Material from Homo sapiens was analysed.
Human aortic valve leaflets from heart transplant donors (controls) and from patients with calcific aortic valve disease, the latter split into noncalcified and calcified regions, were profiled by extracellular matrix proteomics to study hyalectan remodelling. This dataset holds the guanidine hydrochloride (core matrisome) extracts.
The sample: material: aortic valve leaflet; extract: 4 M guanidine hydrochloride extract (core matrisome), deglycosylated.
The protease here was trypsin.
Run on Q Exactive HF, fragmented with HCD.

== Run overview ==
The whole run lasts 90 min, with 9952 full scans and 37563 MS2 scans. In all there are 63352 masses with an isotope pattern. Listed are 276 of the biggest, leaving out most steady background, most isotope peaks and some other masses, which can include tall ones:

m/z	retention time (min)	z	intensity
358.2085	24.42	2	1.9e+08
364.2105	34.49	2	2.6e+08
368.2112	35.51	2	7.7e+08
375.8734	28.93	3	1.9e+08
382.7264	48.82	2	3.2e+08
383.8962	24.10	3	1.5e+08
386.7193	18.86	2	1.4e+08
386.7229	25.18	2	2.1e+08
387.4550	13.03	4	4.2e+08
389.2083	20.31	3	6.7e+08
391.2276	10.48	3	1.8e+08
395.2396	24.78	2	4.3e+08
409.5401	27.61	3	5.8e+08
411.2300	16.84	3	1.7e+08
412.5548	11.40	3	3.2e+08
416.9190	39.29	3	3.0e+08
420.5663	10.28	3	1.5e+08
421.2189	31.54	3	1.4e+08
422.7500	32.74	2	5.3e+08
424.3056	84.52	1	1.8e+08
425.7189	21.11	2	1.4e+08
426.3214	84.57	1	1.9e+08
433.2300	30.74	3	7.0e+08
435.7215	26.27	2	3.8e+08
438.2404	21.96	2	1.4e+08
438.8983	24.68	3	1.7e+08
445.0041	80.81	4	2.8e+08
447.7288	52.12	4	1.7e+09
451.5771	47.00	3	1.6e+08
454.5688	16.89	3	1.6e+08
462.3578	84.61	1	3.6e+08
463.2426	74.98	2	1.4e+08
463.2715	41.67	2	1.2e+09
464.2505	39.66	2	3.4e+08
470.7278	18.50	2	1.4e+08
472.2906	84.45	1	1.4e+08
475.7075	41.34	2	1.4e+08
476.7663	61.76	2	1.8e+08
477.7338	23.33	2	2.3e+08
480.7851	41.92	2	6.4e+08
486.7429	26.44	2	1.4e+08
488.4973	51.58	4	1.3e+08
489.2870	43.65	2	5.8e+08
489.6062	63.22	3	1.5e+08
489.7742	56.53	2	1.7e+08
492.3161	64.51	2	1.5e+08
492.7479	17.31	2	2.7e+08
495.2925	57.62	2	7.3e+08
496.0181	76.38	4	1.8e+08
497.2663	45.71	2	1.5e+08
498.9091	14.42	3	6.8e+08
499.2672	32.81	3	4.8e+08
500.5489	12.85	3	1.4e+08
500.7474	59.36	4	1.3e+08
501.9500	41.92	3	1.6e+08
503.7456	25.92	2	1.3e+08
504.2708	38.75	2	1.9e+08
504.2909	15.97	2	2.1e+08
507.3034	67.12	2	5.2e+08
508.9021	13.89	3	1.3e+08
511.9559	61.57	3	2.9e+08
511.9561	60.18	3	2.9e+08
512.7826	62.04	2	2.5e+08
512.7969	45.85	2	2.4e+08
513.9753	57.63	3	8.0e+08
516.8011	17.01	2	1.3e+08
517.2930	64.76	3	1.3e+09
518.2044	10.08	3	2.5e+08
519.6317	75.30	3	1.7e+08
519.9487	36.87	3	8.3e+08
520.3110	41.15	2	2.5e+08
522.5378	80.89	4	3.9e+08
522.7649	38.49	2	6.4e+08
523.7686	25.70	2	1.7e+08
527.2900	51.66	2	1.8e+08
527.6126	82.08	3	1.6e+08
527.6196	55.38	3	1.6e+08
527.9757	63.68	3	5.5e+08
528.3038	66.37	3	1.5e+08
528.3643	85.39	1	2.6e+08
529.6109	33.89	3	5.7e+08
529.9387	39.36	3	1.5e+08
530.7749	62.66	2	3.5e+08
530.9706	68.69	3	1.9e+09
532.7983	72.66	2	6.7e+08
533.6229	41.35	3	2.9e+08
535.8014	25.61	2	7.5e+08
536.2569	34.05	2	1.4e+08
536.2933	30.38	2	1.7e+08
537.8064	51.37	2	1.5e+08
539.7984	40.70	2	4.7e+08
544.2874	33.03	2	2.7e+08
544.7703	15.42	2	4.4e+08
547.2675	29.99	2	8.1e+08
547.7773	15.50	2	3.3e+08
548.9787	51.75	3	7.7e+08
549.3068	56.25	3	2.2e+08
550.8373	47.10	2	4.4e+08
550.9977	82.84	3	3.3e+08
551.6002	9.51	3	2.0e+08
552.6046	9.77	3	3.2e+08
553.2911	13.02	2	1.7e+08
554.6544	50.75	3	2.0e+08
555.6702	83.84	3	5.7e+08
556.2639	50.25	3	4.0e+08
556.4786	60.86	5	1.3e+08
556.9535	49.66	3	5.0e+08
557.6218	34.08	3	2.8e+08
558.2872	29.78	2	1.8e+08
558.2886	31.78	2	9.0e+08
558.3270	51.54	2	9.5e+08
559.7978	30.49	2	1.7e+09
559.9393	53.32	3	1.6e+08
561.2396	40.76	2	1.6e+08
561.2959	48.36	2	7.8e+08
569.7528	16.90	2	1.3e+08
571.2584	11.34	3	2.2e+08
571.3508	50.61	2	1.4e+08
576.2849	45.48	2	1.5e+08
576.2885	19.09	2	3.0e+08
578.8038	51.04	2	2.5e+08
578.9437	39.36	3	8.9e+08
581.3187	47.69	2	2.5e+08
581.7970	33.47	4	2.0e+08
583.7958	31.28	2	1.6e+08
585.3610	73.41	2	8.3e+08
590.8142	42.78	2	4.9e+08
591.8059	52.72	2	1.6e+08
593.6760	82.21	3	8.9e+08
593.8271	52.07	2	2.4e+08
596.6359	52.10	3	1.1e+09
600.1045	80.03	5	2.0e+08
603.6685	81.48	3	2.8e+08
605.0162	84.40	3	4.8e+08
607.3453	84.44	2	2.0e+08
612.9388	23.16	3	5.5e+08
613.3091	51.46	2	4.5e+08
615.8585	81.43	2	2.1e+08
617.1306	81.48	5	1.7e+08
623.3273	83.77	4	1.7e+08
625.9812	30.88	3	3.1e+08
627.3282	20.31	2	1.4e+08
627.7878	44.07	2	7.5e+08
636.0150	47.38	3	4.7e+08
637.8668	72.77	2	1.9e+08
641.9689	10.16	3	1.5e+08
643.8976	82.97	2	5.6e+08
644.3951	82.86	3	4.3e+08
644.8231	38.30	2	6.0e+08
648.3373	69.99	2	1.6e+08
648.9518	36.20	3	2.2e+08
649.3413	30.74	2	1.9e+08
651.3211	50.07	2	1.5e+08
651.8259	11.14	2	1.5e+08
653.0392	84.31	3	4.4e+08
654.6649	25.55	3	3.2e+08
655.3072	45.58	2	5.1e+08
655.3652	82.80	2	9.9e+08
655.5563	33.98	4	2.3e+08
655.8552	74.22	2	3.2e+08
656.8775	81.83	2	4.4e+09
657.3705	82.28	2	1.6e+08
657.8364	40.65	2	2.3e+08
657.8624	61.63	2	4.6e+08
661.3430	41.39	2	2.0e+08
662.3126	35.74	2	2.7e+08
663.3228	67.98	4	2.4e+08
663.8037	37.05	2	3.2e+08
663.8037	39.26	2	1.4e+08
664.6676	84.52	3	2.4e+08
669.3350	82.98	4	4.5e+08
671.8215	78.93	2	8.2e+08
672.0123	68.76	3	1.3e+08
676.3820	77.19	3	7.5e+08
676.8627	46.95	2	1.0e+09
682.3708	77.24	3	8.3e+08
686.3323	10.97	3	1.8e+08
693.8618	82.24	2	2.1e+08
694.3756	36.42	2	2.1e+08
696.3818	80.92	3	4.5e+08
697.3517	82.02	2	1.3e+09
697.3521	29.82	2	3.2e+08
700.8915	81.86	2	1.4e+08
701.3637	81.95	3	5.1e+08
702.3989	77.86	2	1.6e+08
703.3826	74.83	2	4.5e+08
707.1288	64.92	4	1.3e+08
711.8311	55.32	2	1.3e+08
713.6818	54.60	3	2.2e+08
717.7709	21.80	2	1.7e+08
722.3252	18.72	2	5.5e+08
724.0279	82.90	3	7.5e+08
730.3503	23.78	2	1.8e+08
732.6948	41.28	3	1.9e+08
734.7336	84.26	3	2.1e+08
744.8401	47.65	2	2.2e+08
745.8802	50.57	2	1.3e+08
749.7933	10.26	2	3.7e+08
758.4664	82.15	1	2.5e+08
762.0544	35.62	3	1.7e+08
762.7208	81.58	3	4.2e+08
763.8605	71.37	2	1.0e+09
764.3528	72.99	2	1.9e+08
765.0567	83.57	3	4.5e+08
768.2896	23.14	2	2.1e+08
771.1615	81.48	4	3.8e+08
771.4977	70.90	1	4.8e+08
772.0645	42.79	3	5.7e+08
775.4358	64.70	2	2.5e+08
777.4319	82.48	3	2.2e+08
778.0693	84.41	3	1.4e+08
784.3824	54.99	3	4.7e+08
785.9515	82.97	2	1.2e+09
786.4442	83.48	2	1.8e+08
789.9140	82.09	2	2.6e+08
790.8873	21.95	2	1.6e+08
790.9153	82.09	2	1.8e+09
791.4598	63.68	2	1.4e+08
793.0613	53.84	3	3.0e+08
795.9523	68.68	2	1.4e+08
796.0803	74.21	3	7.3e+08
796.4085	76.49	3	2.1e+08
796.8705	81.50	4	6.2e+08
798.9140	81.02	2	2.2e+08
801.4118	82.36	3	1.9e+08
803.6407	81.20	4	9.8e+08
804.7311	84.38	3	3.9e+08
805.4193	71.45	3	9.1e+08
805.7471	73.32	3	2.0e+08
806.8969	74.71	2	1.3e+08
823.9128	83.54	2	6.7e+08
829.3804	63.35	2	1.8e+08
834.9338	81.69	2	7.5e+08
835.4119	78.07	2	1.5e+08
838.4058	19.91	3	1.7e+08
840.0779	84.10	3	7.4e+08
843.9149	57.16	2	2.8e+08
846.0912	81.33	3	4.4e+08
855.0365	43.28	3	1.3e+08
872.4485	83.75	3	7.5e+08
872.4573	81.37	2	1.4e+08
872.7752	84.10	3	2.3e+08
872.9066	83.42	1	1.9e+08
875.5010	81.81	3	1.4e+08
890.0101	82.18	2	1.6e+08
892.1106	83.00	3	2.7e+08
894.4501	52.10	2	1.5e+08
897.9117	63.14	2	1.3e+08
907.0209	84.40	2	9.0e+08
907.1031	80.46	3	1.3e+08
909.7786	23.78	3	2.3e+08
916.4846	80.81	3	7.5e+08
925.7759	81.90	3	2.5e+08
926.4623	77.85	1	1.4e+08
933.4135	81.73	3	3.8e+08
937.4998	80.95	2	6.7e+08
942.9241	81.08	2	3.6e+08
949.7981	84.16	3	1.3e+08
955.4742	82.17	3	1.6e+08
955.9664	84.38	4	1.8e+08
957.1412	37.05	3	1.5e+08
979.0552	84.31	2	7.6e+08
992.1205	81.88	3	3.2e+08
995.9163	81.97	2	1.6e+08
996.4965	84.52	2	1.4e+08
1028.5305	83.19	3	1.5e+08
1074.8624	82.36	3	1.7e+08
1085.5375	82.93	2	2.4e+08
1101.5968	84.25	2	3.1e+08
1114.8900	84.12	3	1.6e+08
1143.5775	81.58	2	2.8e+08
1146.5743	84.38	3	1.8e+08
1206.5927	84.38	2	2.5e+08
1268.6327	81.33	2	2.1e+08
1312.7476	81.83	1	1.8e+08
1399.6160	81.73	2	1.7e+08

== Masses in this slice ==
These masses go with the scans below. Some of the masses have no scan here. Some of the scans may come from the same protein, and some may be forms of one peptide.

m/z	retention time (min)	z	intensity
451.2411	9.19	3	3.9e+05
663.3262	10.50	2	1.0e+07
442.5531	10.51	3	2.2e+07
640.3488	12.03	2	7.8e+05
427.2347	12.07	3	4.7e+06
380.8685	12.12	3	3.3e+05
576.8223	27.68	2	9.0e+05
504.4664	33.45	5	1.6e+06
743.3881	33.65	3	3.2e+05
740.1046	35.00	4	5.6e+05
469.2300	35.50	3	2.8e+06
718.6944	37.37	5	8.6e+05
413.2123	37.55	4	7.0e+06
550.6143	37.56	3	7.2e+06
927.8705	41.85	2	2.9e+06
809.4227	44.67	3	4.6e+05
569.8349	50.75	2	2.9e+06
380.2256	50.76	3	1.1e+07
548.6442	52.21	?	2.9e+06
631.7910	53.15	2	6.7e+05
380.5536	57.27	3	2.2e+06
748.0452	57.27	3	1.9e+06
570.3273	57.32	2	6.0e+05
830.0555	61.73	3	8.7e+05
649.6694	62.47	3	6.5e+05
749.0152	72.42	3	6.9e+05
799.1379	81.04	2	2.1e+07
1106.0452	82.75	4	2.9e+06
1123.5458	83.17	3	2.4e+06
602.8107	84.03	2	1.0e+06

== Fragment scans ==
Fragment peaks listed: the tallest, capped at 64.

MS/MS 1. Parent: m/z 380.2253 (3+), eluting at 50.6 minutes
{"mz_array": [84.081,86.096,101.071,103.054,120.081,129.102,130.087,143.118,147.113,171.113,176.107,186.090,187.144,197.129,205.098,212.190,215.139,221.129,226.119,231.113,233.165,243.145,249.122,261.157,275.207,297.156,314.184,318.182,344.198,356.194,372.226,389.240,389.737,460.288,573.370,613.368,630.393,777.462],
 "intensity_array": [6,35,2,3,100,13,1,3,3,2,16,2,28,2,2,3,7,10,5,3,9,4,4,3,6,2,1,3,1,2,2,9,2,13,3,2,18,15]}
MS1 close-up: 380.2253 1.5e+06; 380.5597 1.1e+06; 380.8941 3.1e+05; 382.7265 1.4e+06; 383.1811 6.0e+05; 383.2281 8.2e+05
Labelled peaks: {"147.11": "y1", "275.21": "y2", "460.29": "y4", "573.37": "y5", "630.39": "y6", "777.46": "y7", "389.24": "y7++", "249.12": "b2", "129.10": "y1-H2O", "130.09": "y1-NH3", "372.23": "y3-NH3", "613.37": "y6-NH3", "231.11": "b2-H2O", "344.20": "b3-H2O", "221.13": "a2", "143.12": "int GI-CO", "171.11": "int GI", "187.14": "int TL-CO", "197.13": "int TL-H2O", "205.10": "int FG", "215.14": "int TL", "233.17": "int LF-CO", "243.15": "int NK", "261.16": "int LF", "314.18": "int ANK", "318.18": "int LFG", "356.19": "int GIAN", "84.08": "imm. K-NH3", "86.10": "imm. L/I", "120.08": "imm. F"}
Suggested sequence: FTLFGIANKK, 99%
Source protein: Tenascin-X (TNXB, P22105)

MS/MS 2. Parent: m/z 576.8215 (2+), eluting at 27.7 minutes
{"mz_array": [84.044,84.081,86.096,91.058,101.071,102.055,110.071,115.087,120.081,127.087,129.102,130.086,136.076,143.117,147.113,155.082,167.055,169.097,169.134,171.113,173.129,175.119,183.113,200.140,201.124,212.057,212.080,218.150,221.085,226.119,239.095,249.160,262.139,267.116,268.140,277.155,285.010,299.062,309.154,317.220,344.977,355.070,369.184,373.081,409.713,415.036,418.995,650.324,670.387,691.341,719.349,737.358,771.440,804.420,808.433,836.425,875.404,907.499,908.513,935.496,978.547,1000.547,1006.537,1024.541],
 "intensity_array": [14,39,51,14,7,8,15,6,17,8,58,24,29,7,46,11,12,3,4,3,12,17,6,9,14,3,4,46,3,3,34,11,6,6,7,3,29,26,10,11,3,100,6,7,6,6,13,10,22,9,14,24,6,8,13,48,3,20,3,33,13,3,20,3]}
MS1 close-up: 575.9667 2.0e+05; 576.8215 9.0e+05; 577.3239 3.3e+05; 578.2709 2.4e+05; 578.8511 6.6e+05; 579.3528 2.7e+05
Labelled peaks: {"147.11": "y1", "218.15": "y2", "317.22": "y3", "268.14": "b2", "650.32": "b6", "737.36": "b7", "369.18": "b7++", "836.43": "b8", "935.50": "b9", "1006.54": "b10", "129.10": "y1-H2O", "130.09": "y1-NH3", "200.14": "y2-H2O", "201.12": "y2-NH3", "719.35": "b7-H2O", "409.71": "b8-H2O++", "84.04": "a1", "808.43": "a8", "907.50": "a9", "84.08": "imm. K-NH3", "101.07": "imm. Q", "102.06": "imm. E"}
Suggested sequence: (-17.03)-QRVGPESVVAK, 99%
Source protein: Tenascin-X (TNXB, P22105)

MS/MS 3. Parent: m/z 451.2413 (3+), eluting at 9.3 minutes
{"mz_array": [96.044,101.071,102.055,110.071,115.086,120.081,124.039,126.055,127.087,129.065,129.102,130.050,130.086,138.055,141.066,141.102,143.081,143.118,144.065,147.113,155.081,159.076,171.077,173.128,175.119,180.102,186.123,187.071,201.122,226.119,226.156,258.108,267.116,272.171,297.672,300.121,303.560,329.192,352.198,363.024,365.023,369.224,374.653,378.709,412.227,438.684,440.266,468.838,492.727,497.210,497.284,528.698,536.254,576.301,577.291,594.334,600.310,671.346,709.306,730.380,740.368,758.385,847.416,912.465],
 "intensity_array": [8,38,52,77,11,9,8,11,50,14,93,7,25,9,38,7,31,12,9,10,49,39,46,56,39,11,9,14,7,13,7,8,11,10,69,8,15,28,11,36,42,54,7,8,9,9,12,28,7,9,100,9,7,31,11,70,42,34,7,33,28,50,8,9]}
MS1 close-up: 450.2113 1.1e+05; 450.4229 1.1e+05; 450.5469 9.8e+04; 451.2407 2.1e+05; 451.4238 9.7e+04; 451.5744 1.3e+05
Labelled peaks: {"175.12": "y1", "272.17": "y2", "369.22": "y3", "440.27": "y4", "497.28": "y5", "594.33": "y6", "297.67": "y6++", "576.30": "y12++", "201.12": "b2", "600.31": "b6", "671.35": "b7", "758.39": "b8", "912.47": "b10", "352.20": "y3-NH3", "740.37": "b8-H2O", "173.13": "a2", "730.38": "a8", "226.12": "int PGA"}
Suggested sequence: TVARGDASPGAPPR, 99%
Source protein: Tenascin-X (TNXB, P22105)

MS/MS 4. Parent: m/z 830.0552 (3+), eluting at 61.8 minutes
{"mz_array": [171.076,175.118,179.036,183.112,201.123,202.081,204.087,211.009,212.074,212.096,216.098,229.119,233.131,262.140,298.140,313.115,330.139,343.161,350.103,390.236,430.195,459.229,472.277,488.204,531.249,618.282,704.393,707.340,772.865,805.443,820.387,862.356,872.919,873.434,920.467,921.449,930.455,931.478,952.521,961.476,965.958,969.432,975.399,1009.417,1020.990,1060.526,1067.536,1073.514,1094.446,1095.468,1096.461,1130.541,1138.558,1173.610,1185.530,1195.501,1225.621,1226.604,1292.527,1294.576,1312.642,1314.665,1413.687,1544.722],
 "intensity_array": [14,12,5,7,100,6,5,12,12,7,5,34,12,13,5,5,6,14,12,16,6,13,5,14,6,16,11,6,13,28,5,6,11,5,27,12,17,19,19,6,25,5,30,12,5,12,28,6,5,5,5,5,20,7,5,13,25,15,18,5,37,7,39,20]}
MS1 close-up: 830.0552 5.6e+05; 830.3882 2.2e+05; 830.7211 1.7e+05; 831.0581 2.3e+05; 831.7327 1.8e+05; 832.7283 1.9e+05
Labelled peaks: {"262.14": "y2", "390.24": "y3", "704.39": "y6", "805.44": "y7", "920.47": "y8", "1067.54": "y9", "1138.56": "y10", "1225.62": "y11", "1312.64": "y12", "1413.69": "y13", "707.34": "y13++", "1544.72": "y14", "772.87": "y14++", "872.92": "y16++", "930.46": "y17++", "965.96": "y18++", "1073.51": "y20++", "1130.54": "y21++", "229.12": "b2", "343.16": "b3", "430.20": "b4", "472.28": "y4-NH3", "921.45": "y17-H2O++", "1020.99": "y19-H2O++", "201.12": "a2", "202.08": "int NS", "216.10": "int SQ", "330.14": "int NSQ"}
Suggested sequence: DLNSQADSLMTSSAFDTSQVKDK, 99%
Source protein: Spectrin alpha chain, non-erythrocytic 1 (SPTAN1, Q13813)

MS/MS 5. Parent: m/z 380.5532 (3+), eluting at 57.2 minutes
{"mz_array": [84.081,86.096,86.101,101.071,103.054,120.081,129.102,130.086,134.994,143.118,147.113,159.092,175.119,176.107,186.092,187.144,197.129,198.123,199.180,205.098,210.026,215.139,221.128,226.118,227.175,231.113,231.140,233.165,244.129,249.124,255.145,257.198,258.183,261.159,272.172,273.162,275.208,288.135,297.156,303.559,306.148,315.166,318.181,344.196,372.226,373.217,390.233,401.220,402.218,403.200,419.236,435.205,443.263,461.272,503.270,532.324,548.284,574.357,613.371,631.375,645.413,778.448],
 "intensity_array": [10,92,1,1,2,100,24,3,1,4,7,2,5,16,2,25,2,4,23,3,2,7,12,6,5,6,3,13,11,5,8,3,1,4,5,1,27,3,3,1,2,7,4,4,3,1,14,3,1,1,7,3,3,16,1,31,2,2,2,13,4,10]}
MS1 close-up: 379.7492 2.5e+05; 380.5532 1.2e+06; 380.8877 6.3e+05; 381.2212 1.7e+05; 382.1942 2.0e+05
Against scan 1, this peptide measures about 0.98 Da heavier. Shared peaks include scan 1's b2, y1 and y2. Shifted by that mass: scan 1's y4 to 461.27, y5 to 574.36, y6 to 631.38, y7 to 778.45.
Labelled peaks: {"147.11": "y1", "275.21": "y2", "390.23": "y3", "461.27": "y4", "231.14": "y4++", "574.36": "y5", "631.38": "y6", "778.45": "y7", "249.12": "b2", "129.10": "y1-H2O", "130.09": "y1-NH3", "257.20": "y2-H2O", "258.18": "y2-NH3", "372.23": "y3-H2O", "443.26": "y4-H2O", "231.11": "b2-H2O", "344.20": "b3-H2O", "548.28": "b5-H2O", "221.13": "a2", "187.14": "int TL-CO", "197.13": "int TL-H2O", "205.10": "int FG", "215.14": "int TL", "233.17": "int LF-CO", "244.13": "int N(+0.98)K", "261.16": "int LF", "315.17": "int AN(+0.98)K", "318.18": "int LFG", "84.08": "imm. K-NH3", "86.10": "imm. L/I", "120.08": "imm. F"}
Suggested sequence: FTLFGIAN(+0.98)KK, 99%
Source protein: Tenascin-X (TNXB, P22105)

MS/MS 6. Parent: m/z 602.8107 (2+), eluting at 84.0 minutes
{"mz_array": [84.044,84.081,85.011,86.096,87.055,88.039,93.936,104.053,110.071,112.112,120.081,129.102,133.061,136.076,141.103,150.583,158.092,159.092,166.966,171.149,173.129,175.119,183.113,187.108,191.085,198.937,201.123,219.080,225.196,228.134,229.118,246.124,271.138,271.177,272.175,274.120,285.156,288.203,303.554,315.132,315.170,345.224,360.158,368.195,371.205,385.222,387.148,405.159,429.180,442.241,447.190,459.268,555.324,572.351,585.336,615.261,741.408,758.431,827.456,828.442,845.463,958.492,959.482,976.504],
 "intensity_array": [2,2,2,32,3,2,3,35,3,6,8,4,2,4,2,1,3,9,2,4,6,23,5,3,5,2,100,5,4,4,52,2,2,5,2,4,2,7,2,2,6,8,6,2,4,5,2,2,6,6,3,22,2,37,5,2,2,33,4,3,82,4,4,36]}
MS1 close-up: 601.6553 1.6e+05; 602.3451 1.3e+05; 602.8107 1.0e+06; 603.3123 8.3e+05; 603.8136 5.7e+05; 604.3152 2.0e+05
Labelled peaks: {"175.12": "y1", "288.20": "y2", "345.22": "y3", "459.27": "y4", "572.35": "y5", "758.43": "y6", "845.46": "y7", "976.50": "y8", "229.12": "b2", "360.16": "b3", "447.19": "b4", "158.09": "y1-NH3", "271.18": "y2-NH3", "442.24": "y4-NH3", "555.32": "y5-NH3", "741.41": "y6-NH3", "371.21": "y6-NH3++", "827.46": "y7-H2O", "828.44": "y7-NH3", "958.49": "y8-H2O", "959.48": "y8-NH3", "429.18": "b4-H2O", "615.26": "b5-H2O", "88.04": "a1", "201.12": "a2", "191.09": "int MS-CO", "219.08": "int MS", "228.13": "int IN", "246.12": "int SW-CO", "274.12": "int SW", "285.16": "int ING", "387.15": "int MSW-H2O", "405.16": "int MSW", "86.10": "imm. L/I", "87.06": "imm. N", "104.05": "imm. M", "159.09": "imm. W"}
Suggested sequence: DLMSWINGIR, 99%
Source protein: Spectrin alpha chain, non-erythrocytic 1 (SPTAN1, Q13813)

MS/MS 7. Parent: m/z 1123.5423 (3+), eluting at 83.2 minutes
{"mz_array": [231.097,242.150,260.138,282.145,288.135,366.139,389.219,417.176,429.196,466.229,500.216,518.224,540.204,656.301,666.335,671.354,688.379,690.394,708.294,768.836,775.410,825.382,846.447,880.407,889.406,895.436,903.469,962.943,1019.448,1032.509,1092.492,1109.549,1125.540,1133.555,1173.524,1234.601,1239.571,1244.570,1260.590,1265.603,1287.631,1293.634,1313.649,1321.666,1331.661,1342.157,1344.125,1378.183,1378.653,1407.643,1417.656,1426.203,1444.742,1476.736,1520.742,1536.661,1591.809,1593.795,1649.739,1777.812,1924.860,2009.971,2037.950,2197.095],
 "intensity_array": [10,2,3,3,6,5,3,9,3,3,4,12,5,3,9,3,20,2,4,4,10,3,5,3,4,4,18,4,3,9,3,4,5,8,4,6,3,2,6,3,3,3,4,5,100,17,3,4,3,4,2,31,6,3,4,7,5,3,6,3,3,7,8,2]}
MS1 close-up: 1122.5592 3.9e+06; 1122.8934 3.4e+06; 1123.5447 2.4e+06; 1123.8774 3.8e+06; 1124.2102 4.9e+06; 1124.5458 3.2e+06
Labelled peaks: {"688.38": "y6", "775.41": "y7", "846.45": "y8", "903.47": "y9", "1032.51": "y10", "1133.56": "y11", "1234.60": "y12", "1331.66": "y13", "666.34": "y13++", "1444.74": "y14", "1591.81": "y15", "1293.63": "y24++", "1342.16": "y25++", "1426.20": "y27++", "1476.74": "y28++", "231.10": "b2", "417.18": "b3", "518.22": "b4", "1173.52": "b11", "1244.57": "b12", "1536.66": "b14", "1649.74": "b15", "1777.81": "b16", "1924.86": "b17", "2037.95": "b18", "671.35": "y6-NH3", "1313.65": "y13-H2O", "500.22": "b4-H2O", "2009.97": "a18", "242.15": "int IQ", "260.14": "int WT-CO", "282.15": "int SPP", "288.14": "int WT", "389.22": "int IQF", "429.20": "int PTTE"}
Suggested sequence: TEWTPAPGPVDAYEIQFIPTTEGASPPFTAR and a sodium ion in place of a proton (+21.982 Da), position not fixed by the fragments, 90%
Source protein: Tenascin-X (TNXB, P22105)

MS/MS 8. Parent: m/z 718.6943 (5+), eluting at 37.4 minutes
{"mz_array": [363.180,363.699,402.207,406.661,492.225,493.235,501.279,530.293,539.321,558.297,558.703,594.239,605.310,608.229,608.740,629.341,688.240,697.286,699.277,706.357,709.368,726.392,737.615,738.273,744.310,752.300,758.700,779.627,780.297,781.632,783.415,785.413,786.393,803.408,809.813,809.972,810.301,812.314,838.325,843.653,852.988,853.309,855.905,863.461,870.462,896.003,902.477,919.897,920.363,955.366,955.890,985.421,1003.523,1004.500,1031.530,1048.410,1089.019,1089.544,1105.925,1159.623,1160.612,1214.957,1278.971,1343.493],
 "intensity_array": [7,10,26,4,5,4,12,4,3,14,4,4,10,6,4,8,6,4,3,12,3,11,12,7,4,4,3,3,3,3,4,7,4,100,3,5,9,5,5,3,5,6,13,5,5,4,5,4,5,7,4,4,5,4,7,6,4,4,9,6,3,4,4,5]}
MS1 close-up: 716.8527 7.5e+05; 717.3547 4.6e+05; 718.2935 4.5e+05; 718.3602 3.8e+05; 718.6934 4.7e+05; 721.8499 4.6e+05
Labelled peaks: {"363.18": "y3", "492.23": "y4", "605.31": "y5", "706.36": "y6", "803.41": "y7", "402.21": "y7++", "902.48": "y8", "1031.53": "y9", "985.42": "y18++", "697.29": "b6", "812.31": "b7", "406.66": "b7++", "558.70": "b10++", "608.23": "b11++", "752.30": "b13++", "809.81": "b14++", "838.33": "b15++", "955.37": "b17++", "1048.41": "b19++", "699.28": "b19+++", "1105.93": "b20++", "737.62": "b20+++", "809.97": "b22+++", "1278.97": "b23++", "852.99": "b23+++", "1343.49": "b24++", "896.00": "b24+++", "786.39": "y7-NH3", "810.30": "b22+++ isotope"}
Suggested sequence: GRGEC(+57.02)HDGSC(+57.02)VC(+57.02)KDGYAGEDC(+57.02)GEEVPTIEGMR at M+2, 99%
Source protein: Tenascin-X (TNXB, P22105)

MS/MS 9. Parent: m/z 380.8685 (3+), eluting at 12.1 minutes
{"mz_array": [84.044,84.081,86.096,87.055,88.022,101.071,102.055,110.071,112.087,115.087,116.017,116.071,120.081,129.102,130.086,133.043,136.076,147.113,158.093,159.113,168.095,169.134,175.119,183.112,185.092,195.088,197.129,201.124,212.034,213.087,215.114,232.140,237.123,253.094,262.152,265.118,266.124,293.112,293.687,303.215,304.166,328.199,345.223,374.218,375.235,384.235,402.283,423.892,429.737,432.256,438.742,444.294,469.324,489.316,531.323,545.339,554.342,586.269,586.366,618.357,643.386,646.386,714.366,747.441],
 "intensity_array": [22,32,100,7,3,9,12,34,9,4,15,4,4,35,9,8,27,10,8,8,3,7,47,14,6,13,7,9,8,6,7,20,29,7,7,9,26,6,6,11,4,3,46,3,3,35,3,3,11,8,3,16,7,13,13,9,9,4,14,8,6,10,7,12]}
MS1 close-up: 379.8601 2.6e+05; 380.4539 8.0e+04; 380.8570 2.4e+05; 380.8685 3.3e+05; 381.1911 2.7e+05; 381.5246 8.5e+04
Labelled peaks: {"175.12": "y1", "375.24": "y3", "432.26": "y4", "438.74": "y8++", "265.12": "b2", "158.09": "y1-NH3", "429.74": "y8-H2O++", "237.12": "a2", "84.04": "imm. E-H2O", "86.10": "imm. L/I", "102.06": "imm. E", "112.09": "imm. R-NH3", "136.08": "imm. Y"}
Suggested sequence: TYTITEGSLR, 30%
Source protein: Cytokine SCM-1 beta (XCL2, Q9UBD3) (or a close relative), if the peptide is right
Apparently also in the isolation window: RLNIGPSKVR [z=3] - b3 384.24, y3 402.28, y4 489.32, b5 554.34, y5 586.37, y6 643.39

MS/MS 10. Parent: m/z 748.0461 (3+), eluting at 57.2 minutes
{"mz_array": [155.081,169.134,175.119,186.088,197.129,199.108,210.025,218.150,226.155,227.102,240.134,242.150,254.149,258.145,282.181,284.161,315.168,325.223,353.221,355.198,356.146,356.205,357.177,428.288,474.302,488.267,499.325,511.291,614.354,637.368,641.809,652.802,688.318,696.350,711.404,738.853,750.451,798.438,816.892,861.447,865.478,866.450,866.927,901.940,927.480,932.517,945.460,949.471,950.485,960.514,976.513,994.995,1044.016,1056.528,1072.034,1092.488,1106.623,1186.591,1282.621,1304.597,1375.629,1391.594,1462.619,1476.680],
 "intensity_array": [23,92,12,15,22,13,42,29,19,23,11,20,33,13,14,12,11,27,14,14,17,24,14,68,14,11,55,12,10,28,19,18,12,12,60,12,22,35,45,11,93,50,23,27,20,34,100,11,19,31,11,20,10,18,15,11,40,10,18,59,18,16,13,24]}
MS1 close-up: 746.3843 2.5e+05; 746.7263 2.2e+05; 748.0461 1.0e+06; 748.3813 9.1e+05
Labelled peaks: {"218.15": "y2", "428.29": "y4", "499.33": "y5", "614.35": "y6", "711.40": "y7", "356.21": "y7++", "798.44": "y8", "927.48": "y9", "1056.53": "y10", "1304.60": "y12", "652.80": "y12++", "1375.63": "y13", "688.32": "y13++", "1476.68": "y14", "738.85": "y14++", "816.89": "y16++", "901.94": "y18++", "945.46": "y19++", "995.00": "y20++", "1072.03": "y22++", "254.15": "b3", "353.22": "b4", "511.29": "b6", "226.16": "a3", "325.22": "a4", "155.08": "int GP", "169.13": "int PV-CO", "197.13": "int PV", "240.13": "int VSA-H2O", "258.15": "int VSA", "282.18": "int APL", "284.16": "int PVS", "315.17": "int SAVG", "355.20": "int PVSA"}
Suggested sequence: VGPVSAVGVTAPEEESPDAPLAK plus a sodium ion in place of a proton (+21.982 Da), site not determined, 90%
Source protein: Tenascin-X (TNXB, P22105)

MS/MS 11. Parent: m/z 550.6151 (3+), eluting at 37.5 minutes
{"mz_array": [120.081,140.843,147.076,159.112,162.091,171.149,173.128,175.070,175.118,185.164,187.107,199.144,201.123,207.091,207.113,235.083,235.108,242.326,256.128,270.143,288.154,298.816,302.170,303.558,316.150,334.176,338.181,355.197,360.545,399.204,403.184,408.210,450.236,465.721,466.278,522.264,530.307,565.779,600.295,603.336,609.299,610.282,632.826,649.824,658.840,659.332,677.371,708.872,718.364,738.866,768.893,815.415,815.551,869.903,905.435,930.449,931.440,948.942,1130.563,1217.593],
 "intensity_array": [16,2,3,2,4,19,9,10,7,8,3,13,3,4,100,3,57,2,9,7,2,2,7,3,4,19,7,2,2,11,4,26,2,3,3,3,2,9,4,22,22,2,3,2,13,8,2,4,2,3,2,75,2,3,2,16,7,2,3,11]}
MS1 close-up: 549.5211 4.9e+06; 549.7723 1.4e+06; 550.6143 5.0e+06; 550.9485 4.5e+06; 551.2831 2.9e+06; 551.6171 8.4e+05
Labelled peaks: {"175.12": "y1", "338.18": "y2", "466.28": "y3", "603.34": "y4", "302.17": "y4++", "718.36": "y5", "815.42": "y6", "408.21": "y6++", "930.45": "y7", "465.72": "y7++", "522.26": "y8++", "1130.56": "y9", "565.78": "y9++", "1217.59": "y10", "609.30": "y10++", "658.84": "y11++", "235.11": "b2", "334.18": "b3", "399.20": "y6-H2O++", "600.30": "y10-H2O++", "649.82": "y11-H2O++", "207.11": "a2", "147.08": "int SS-CO", "159.11": "int VS-CO", "171.15": "int VV-CO", "173.13": "int SL-CO", "175.07": "int SS", "187.11": "int VS", "199.14": "int VV", "201.12": "int SL", "270.14": "int SSL-H2O", "288.15": "int SSL", "316.15": "int SLD", "403.18": "int SSLD", "120.08": "imm. F"}
Suggested sequence: SFVVSSLDPDHKYR, 99%
Source protein: Tenascin-X (TNXB, P22105)

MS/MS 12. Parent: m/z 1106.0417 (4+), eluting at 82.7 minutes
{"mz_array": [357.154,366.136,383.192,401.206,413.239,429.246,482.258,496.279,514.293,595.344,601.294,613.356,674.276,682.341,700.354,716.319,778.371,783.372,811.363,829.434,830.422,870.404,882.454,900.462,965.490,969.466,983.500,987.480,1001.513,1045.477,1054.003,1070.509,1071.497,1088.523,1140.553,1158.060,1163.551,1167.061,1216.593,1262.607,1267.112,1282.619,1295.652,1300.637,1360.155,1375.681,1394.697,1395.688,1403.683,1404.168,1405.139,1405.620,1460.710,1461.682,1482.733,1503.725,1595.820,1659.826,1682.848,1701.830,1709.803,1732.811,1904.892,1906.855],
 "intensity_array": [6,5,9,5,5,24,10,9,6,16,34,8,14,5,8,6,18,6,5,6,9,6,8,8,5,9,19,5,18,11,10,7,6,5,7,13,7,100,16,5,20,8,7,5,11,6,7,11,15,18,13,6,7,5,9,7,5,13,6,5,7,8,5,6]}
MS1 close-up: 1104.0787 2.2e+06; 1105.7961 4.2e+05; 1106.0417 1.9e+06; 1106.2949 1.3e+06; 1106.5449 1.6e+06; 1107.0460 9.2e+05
Labelled peaks: {"429.25": "y4", "601.29": "y6", "716.32": "y7", "1163.55": "y10", "1262.61": "y11", "1375.68": "y12", "1659.83": "y14", "830.42": "y14++", "1054.00": "y18++", "1167.06": "y20++", "778.37": "y20+++", "1216.59": "y21++", "1267.11": "y22++", "1360.16": "y23++", "1403.68": "y24++", "1503.73": "y26++", "1709.80": "y30++", "413.24": "b4", "514.29": "b5", "613.36": "b6", "829.43": "b8", "900.46": "b9", "1001.51": "b10", "1300.64": "b13", "1904.89": "y16-NH3", "1045.48": "y18-NH3++", "1158.06": "y20-H2O++", "496.28": "b5-H2O", "595.34": "b6-H2O", "882.45": "b9-H2O", "983.50": "b10-H2O", "1282.62": "b13-H2O", "1395.69": "b14-H2O", "1482.73": "b15-H2O", "1595.82": "b16-H2O", "1682.85": "b17-H2O", "383.19": "int VPEG", "401.21": "int GELT", "674.28": "int PEGQFD"}
Suggested sequence: LGELTVTDATPDSLSLSWTVPEGQFDHFLVQYRN(+0.98)GDGQPK at M+2, 90%
Source protein: Tenascin-X (TNXB, P22105)

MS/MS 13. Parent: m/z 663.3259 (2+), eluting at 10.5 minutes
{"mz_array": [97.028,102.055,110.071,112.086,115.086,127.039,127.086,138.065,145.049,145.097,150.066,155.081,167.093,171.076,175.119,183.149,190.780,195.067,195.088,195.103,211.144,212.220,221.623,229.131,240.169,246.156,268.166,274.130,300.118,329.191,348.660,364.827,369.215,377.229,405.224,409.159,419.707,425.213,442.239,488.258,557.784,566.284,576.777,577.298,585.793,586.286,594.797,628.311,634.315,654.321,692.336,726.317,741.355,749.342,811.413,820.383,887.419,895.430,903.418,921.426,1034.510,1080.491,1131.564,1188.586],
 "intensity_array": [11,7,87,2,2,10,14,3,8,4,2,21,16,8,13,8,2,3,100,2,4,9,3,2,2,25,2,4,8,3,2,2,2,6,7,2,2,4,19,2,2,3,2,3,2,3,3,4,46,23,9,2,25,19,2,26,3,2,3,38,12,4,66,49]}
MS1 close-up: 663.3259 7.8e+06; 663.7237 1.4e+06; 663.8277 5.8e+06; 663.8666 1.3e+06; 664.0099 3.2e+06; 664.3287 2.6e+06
Labelled peaks: {"175.12": "y1", "246.16": "y2", "577.30": "y5", "634.32": "y6", "749.34": "y7", "820.38": "y8", "921.43": "y9", "1034.51": "y10", "1131.56": "y11", "566.28": "y11++", "1188.59": "y12", "594.80": "y12++", "195.09": "b2", "405.22": "b4", "692.34": "b7", "1080.49": "b11", "229.13": "y2-NH3", "903.42": "y9-H2O", "585.79": "y12-H2O++", "586.29": "y12-NH3++", "274.13": "b3-H2O", "488.26": "b5-H2O", "167.09": "a2", "377.23": "a4", "654.32": "p-H2O++", "127.09": "int GP-CO", "155.08": "int GP", "183.15": "int PL-CO", "211.14": "int PL", "268.17": "int GPL", "369.22": "int GPLT", "102.06": "imm. E", "110.07": "imm. H", "112.09": "imm. R-NH3"}
Suggested sequence: HGPLTADGTTEAR, 99%
Source protein: Tenascin-X (TNXB, P22105)

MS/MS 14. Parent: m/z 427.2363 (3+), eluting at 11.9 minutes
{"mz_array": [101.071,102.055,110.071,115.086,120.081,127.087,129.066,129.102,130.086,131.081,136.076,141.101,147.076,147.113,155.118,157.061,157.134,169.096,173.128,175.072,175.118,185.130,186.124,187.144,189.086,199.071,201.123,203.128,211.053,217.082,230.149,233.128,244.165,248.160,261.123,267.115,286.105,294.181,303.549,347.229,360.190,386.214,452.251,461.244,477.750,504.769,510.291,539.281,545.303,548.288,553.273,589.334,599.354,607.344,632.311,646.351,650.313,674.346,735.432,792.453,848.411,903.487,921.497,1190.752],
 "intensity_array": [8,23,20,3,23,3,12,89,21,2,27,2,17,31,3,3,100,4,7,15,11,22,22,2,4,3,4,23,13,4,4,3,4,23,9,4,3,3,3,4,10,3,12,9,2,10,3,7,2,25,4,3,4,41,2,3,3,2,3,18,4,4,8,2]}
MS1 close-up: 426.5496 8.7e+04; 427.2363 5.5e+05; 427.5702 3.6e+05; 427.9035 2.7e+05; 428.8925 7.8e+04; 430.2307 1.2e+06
Labelled peaks: {"147.11": "y1", "248.16": "y2", "347.23": "y3", "510.29": "y4", "607.34": "y5", "735.43": "y6", "792.45": "y7", "921.50": "y8", "504.77": "y9++", "548.29": "y10++", "185.13": "b2", "129.10": "y1-H2O", "130.09": "y1-NH3", "230.15": "y2-H2O", "589.33": "y5-H2O", "903.49": "y8-H2O", "452.25": "y8-H2O++", "539.28": "y10-H2O++", "157.13": "a2", "244.17": "a3", "147.08": "int SS-CO", "157.06": "int SS-H2O", "173.13": "int LS-CO", "175.07": "int SS", "186.12": "int GK", "189.09": "int SE-CO", "199.07": "int SE-H2O", "201.12": "int LS", "217.08": "int SE", "233.13": "int PY-CO", "261.12": "int PY", "360.19": "int PYV", "102.06": "imm. E", "136.08": "imm. Y"}
Suggested sequence: ALSSEGKPYVTK, 99%
Source protein: Spectrin alpha chain, non-erythrocytic 1 (SPTAN1, Q13813)

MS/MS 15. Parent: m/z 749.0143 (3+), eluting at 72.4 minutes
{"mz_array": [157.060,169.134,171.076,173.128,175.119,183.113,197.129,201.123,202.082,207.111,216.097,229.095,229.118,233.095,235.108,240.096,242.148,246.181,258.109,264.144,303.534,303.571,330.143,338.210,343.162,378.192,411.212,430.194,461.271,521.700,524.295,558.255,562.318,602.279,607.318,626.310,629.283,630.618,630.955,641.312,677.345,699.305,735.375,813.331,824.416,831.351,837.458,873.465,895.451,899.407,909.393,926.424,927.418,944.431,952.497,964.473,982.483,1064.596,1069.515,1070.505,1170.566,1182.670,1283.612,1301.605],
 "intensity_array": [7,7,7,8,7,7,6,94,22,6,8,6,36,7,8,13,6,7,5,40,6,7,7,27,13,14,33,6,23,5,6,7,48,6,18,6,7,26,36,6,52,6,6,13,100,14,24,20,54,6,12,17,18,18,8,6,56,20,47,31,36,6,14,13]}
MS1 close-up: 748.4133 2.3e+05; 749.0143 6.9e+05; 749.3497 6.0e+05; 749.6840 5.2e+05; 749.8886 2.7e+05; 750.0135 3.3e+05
Against scan 4, the neutral mass is about 243.12 Da lighter. The peaks in common include scan 4's b2, b3 and b4. Moved by the same mass: scan 4's y6 to 461.27 (y4 here), y7 to 562.32 (y5 here), y8 to 677.35 (y6 here), y9 to 824.42 (y7 here), y10 to 895.45 (y8 here).
Labelled peaks: {"246.18": "y2", "461.27": "y4", "562.32": "y5", "677.35": "y6", "824.42": "y7", "895.45": "y8", "982.48": "y9", "1069.52": "y10", "1170.57": "y11", "1301.61": "y12", "229.12": "b2", "343.16": "b3", "430.19": "b4", "558.26": "b5", "629.28": "b6", "831.35": "b8", "944.43": "b9", "964.47": "y9-H2O", "813.33": "b8-H2O", "926.42": "b9-H2O", "201.12": "a2", "202.08": "int NS", "216.10": "int SQ", "233.10": "int MT", "330.14": "int NSQ"}
Suggested sequence: DLNSQADSLMTSSAFDTSQVK, 99%
Source protein: Spectrin alpha chain, non-erythrocytic 1 (SPTAN1, Q13813)

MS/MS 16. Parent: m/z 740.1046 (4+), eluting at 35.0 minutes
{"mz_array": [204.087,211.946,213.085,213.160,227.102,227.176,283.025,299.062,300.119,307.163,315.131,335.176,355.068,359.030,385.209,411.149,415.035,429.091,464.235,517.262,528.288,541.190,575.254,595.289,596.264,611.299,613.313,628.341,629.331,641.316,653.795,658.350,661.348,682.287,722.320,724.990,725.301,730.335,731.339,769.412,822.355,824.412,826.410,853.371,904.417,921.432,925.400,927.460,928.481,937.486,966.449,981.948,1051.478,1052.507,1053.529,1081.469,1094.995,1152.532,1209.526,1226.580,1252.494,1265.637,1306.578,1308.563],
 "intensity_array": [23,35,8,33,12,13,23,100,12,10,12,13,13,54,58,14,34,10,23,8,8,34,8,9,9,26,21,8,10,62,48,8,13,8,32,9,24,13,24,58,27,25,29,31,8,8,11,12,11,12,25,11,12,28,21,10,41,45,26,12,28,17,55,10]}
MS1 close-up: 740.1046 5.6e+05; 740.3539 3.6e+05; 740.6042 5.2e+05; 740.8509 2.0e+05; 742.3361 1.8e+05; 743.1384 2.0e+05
Labelled peaks: {"596.26": "y4", "725.30": "y5", "853.37": "y6", "966.45": "y7", "1081.47": "y8", "1152.53": "y9", "1209.53": "y10", "1306.58": "y11", "653.80": "y11++", "722.32": "y12++", "904.42": "y23+++", "641.32": "b5", "769.41": "b6", "385.21": "b6++", "937.49": "b17++", "928.48": "b17-H2O++"}
Suggested sequence: SRYPHKPEINSTTHPGADLQENFC(+57.02)R at M+3, 55%; else SRYPHKPEIN(+0.98)STTHPGADLQENFC(+57.02)R at M+2, 40%
Deamidation and a 13C precursor both add about 1 Da.
Source protein: Prothrombin (F2, P00734)

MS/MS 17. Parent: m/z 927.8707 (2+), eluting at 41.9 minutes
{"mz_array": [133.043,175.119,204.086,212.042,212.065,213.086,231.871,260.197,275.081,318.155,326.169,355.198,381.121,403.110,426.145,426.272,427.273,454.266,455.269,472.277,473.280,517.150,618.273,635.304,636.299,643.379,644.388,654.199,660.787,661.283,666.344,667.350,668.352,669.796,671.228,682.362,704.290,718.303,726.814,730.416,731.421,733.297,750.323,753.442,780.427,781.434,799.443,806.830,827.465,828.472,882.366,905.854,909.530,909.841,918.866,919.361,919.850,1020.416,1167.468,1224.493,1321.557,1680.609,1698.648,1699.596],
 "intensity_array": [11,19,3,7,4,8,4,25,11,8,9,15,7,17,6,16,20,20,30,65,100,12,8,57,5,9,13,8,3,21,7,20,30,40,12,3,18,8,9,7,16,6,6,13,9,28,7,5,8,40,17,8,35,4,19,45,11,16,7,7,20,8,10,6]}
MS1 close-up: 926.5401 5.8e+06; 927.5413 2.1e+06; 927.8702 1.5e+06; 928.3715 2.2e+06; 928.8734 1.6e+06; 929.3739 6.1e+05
Labelled peaks: {"175.12": "y1", "635.30": "y5", "750.32": "y6", "669.80": "y12++", "726.81": "y13++", "806.83": "y14++", "403.11": "b3", "517.15": "b4", "671.23": "b6", "919.36": "b8", "1680.61": "b15", "618.27": "y5-NH3", "733.30": "y6-NH3", "1020.42": "y9-NH3", "1167.47": "y10-NH3", "1224.49": "y11-NH3", "1321.56": "y12-NH3", "660.79": "y12-H2O++", "661.28": "y12-NH3++", "718.30": "y13-NH3++", "654.20": "b6-NH3", "918.87": "p-H2O++", "133.04": "imm. C(cam)"}
Suggested sequence: C(+39.99)VC(+57.02)NPGFTGEDC(+57.02)GSRR, 75%
Source protein: Tenascin-X (TNXB, P22105), if the peptide is right

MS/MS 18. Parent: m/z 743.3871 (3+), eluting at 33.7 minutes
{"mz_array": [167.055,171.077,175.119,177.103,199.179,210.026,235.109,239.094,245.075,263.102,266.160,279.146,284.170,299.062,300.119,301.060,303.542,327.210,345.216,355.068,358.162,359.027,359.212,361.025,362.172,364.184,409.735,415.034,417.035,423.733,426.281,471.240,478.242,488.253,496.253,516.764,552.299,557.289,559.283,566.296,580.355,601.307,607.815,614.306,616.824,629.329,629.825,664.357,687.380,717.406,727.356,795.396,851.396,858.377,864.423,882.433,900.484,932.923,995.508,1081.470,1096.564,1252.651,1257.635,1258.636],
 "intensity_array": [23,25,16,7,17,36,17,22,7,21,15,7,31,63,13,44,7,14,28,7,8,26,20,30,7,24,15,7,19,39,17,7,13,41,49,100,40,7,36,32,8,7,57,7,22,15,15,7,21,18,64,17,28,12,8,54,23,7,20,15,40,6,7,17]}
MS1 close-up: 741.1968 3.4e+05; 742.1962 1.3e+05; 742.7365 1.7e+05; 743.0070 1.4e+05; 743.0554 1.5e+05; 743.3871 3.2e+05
Labelled peaks: {"284.17": "y2", "496.25": "y4", "795.40": "y7", "882.43": "y8", "995.51": "y9", "1096.56": "y10", "1252.65": "y12", "327.21": "b3", "426.28": "b4", "580.36": "b6", "717.41": "b7", "359.21": "b7++", "423.73": "b8++", "488.25": "b9++", "516.76": "b10++", "566.30": "b11++", "616.82": "b12++", "266.16": "y2-H2O", "478.24": "y4-H2O", "864.42": "y8-H2O", "557.29": "b11-H2O++", "607.82": "b12-H2O++", "664.36": "b13-H2O++"}
Suggested sequence: AVRVPGHEEGVTISGLEPDHK at M+1, 99%
Source protein: Tenascin-X (TNXB, P22105)

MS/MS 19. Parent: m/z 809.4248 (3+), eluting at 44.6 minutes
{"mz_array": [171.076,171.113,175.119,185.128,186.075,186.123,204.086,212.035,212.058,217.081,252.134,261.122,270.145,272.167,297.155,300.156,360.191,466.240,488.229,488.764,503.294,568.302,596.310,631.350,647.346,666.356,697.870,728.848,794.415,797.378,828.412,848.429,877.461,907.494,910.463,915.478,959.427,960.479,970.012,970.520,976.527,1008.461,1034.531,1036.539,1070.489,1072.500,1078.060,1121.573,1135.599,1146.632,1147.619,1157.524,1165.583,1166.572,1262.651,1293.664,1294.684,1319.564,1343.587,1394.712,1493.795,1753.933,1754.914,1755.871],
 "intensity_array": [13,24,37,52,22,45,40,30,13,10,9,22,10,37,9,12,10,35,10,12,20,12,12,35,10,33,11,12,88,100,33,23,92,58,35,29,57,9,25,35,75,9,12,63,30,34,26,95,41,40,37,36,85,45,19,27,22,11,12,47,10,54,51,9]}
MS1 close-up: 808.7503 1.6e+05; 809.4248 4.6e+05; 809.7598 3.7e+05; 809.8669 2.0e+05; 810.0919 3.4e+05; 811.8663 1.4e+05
Against scan 14, the neutral mass is about 1146.57 Da heavier. The peaks in common include scan 14's b2. Moved by the same mass, divided by the ion's charge: scan 14's y1 to 1293.66 (y10 here), y2 to 1394.71 (y11 here), y3 to 1493.80 (y12 here), y5 to 1753.93 (y14 here), y9++ to 1078.06 (y18++ here).
Labelled peaks: {"175.12": "y1", "503.29": "y4", "631.35": "y5", "794.42": "y6", "907.49": "y7", "1036.54": "y8", "1165.58": "y9", "1293.66": "y10", "647.35": "y10++", "1394.71": "y11", "697.87": "y11++", "1493.80": "y12", "1753.93": "y14", "877.46": "y14++", "970.01": "y16++", "1034.53": "y17++", "1078.06": "y18++", "1121.57": "y19++", "185.13": "b2", "488.23": "b5", "186.12": "y3-H2O++", "217.08": "int SE", "261.12": "int PY", "360.19": "int PYV", "970.52": "y16++ isotope"}
Suggested sequence: ALSSEGKPYVTKEELYQNLTR, 99%
Source protein: Spectrin alpha chain, non-erythrocytic 1 (SPTAN1, Q13813)

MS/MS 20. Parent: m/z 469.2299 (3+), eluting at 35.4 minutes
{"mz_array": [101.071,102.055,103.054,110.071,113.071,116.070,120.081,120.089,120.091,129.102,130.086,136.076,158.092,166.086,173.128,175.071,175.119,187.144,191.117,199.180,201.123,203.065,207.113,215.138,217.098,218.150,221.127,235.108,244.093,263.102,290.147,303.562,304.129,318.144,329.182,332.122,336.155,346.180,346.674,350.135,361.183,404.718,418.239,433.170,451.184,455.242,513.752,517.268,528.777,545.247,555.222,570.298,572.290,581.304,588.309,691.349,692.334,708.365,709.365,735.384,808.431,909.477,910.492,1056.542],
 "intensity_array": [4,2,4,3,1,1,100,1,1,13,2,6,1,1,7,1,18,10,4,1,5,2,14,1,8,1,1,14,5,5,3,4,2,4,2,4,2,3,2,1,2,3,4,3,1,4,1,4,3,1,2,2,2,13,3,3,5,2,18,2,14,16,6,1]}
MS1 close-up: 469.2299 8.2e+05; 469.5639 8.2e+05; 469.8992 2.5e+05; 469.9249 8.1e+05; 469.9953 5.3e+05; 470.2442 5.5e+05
Labelled peaks: {"175.12": "y1", "290.15": "y2", "418.24": "y3", "581.30": "y4", "709.37": "y5", "808.43": "y6", "404.72": "y6++", "909.48": "y7", "455.24": "y7++", "1056.54": "y8", "528.78": "y8++", "572.29": "y9++", "263.10": "b2", "350.14": "b3", "158.09": "y1-NH3", "691.35": "y5-H2O", "692.33": "y5-NH3", "346.18": "y5-H2O++", "346.67": "y5-NH3++", "332.12": "b3-H2O", "235.11": "a2", "173.13": "int TV-CO", "175.07": "int DS-CO", "201.12": "int TV", "203.07": "int DS", "318.14": "int SFT-H2O", "329.18": "int TVQ", "336.16": "int SFT", "451.18": "int DSFT", "101.07": "imm. Q", "120.08": "imm. F", "136.08": "imm. Y"}
Suggested sequence: FDSFTVQYKDR, 99%
Source protein: Tenascin-X (TNXB, P22105)

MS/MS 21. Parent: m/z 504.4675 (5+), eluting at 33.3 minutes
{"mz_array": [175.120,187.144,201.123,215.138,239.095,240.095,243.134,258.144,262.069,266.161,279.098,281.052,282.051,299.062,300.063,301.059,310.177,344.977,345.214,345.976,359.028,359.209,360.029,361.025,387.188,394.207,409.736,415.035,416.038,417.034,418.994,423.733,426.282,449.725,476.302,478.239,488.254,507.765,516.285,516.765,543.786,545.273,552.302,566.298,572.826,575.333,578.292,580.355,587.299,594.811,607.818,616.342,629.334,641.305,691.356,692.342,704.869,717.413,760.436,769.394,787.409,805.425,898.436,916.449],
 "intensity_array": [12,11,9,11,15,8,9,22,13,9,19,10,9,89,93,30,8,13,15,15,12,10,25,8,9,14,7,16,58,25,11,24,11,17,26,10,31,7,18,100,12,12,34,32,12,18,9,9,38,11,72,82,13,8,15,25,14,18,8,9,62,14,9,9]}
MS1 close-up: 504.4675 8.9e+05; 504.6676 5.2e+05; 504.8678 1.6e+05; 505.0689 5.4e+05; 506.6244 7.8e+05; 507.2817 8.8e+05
Labelled peaks: {"310.18": "y2", "575.33": "y4", "787.41": "y6", "394.21": "y6++", "916.45": "y7", "543.79": "y9++", "587.30": "y10++", "426.28": "b4", "580.36": "b6", "717.41": "b7", "359.21": "b7++", "423.73": "b8++", "488.25": "b9++", "516.77": "b10++", "566.30": "b11++", "769.39": "y6-H2O", "898.44": "y7-H2O", "449.73": "y7-H2O++", "578.29": "y10-H2O++", "507.77": "b10-H2O++", "607.82": "b12-H2O++", "258.14": "int GVT", "387.19": "int EGVT", "478.24": "int PDHK", "641.31": "int PDHKY"}
Suggested sequence: AVRVPGHEEGVTISGLEPDHKYK, 99%
Source protein: Tenascin-X (TNXB, P22105)

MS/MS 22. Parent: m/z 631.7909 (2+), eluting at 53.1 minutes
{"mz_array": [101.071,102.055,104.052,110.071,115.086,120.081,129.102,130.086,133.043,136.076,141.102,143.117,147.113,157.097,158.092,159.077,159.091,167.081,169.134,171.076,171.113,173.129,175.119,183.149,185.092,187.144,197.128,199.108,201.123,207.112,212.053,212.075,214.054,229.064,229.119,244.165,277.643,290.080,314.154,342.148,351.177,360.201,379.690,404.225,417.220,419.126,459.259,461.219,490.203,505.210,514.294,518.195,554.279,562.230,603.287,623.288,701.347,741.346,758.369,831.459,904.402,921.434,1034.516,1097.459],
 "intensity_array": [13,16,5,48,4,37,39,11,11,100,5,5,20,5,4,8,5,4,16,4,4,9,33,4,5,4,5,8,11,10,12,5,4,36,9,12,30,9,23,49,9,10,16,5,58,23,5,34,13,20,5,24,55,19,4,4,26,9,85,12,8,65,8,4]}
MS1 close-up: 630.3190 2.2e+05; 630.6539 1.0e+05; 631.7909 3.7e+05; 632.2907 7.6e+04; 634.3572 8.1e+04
Labelled peaks: {"175.12": "y1", "360.20": "y3", "417.22": "y4", "554.28": "y5", "277.64": "y5++", "701.35": "y6", "351.18": "y6++", "758.37": "y7", "379.69": "y7++", "921.43": "y8", "461.22": "y8++", "1034.52": "y9", "229.06": "b2", "342.15": "b3", "505.21": "b4", "562.23": "b5", "158.09": "y1-NH3", "741.35": "y7-NH3", "904.40": "y8-NH3", "314.15": "a3", "101.07": "imm. Q", "104.05": "imm. M", "110.07": "imm. H", "120.08": "imm. F", "136.08": "imm. Y"}
Suggested sequence: MN(-17.03)LYGFHGGQR, 70%
Source protein: Tenascin-X (TNXB, P22105), if the peptide is right

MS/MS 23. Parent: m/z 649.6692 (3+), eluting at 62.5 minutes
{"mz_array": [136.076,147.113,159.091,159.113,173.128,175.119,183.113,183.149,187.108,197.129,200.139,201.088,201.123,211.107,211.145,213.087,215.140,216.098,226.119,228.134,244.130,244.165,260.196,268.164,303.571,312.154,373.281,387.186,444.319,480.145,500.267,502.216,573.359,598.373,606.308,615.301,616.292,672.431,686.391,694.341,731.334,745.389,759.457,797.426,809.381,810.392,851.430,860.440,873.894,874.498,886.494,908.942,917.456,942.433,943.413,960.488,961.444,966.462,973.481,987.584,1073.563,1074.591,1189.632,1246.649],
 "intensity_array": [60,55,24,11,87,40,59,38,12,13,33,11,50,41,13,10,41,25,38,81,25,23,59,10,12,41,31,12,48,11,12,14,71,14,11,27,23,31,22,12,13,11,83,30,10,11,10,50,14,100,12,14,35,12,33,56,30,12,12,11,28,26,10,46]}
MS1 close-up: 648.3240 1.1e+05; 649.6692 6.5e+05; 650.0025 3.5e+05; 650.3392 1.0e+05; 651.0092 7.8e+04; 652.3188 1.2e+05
Labelled peaks: {"147.11": "y1", "260.20": "y2", "373.28": "y3", "444.32": "y4", "573.36": "y5", "672.43": "y6", "759.46": "y7", "874.50": "y8", "987.58": "y9", "1074.59": "y10", "1189.63": "y11", "1246.65": "y12", "745.39": "y14++", "860.44": "y16++", "917.46": "y17++", "228.13": "b2", "851.43": "y16-H2O++", "908.94": "y17-NH3++", "211.11": "b2-NH3", "312.15": "b3-NH3", "943.41": "b9-NH3", "200.14": "a2", "159.11": "int SV-CO", "173.13": "int SL-CO", "183.11": "int SL-H2O", "187.11": "int SV", "201.09": "int EA", "201.12": "int SL", "216.10": "int NT", "244.13": "int DK", "387.19": "int SVEA"}
Suggested sequence: LNTEDKGDSLDSVEALIK, 99%
Source protein: Spectrin alpha chain, non-erythrocytic 1 (SPTAN1, Q13813)

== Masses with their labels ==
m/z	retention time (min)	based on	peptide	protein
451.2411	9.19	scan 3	TVARGDASPGAPPR	TNXB
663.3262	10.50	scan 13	HGPLTADGTTEAR	TNXB
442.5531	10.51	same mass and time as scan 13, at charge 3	HGPLTADGTTEAR	TNXB
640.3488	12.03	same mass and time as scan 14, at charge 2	ALSSEGKPYVTK	SPTAN1
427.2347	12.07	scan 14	ALSSEGKPYVTK	SPTAN1
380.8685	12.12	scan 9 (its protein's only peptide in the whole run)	TYTITEGSLR (only a guess)	XCL2 (or a close relative), if the peptide is right (rests on one peptide)
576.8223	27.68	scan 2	(-17.03)-QRVGPESVVAK	TNXB
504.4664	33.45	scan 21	AVRVPGHEEGVTISGLEPDHKYK	TNXB
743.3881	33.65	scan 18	AVRVPGHEEGVTISGLEPDHK at M+1	TNXB
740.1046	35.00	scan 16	SRYPHKPEINSTTHPGADLQENFC(+57.02)R at M+3 (uncertain)	F2
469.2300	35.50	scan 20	FDSFTVQYKDR	TNXB
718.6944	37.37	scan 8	GRGEC(+57.02)HDGSC(+57.02)VC(+57.02)KDGYAGEDC(+57.02)GEEVPTIEGMR at M+2	TNXB
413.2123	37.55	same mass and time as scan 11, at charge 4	SFVVSSLDPDHKYR	TNXB
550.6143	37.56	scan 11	SFVVSSLDPDHKYR	TNXB
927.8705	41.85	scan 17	C(+39.99)VC(+57.02)NPGFTGEDC(+57.02)GSRR (uncertain)	TNXB, if the peptide is right
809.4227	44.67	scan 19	ALSSEGKPYVTKEELYQNLTR	SPTAN1
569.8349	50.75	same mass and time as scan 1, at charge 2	FTLFGIANKK	TNXB
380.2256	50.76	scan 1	FTLFGIANKK	TNXB
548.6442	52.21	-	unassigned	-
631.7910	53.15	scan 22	MN(-17.03)LYGFHGGQR (uncertain)	TNXB, if the peptide is right
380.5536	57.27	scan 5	FTLFGIAN(+0.98)KK	TNXB
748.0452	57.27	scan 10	VGPVSAVGVTAPEEESPDAPLAK and a sodium ion in place of a proton (+21.982 Da), position not fixed by the fragments	TNXB
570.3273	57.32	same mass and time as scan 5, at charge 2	FTLFGIAN(+0.98)KK	TNXB
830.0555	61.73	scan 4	DLNSQADSLMTSSAFDTSQVKDK	SPTAN1
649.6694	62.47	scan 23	LNTEDKGDSLDSVEALIK	SPTAN1
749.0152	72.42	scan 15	DLNSQADSLMTSSAFDTSQVK	SPTAN1
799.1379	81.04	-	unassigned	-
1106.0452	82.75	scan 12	LGELTVTDATPDSLSLSWTVPEGQFDHFLVQYRN(+0.98)GDGQPK at M+2	TNXB
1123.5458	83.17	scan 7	TEWTPAPGPVDAYEIQFIPTTEGASPPFTAR with a sodium ion in place of a proton (+21.982 Da) (unlocalised)	TNXB
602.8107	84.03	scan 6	DLMSWINGIR	SPTAN1

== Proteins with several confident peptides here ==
- Scans 1, 2, 3, 5, 7, 8, 10, 11, 12, 13, 18, 20 and 21: 12 peptides of Tenascin-X (TNXB, P22105). These scans cover residues 725-756, 767-797, 1211-1234, 1336-1346, 1399-1409, 1663-1676, 1750-1762, 1990-2052 and 2172-2194 of its 4244 residues. Scans 17 and 22 may belong here too.
- Scans 4, 6, 14, 15, 19 and 23: 6 peptides of Spectrin alpha chain, non-erythrocytic 1 (SPTAN1, Q13813). These scans cover residues 1350-1359, 1468-1485, 1716-1738 and 2415-2435 of its 2472 residues.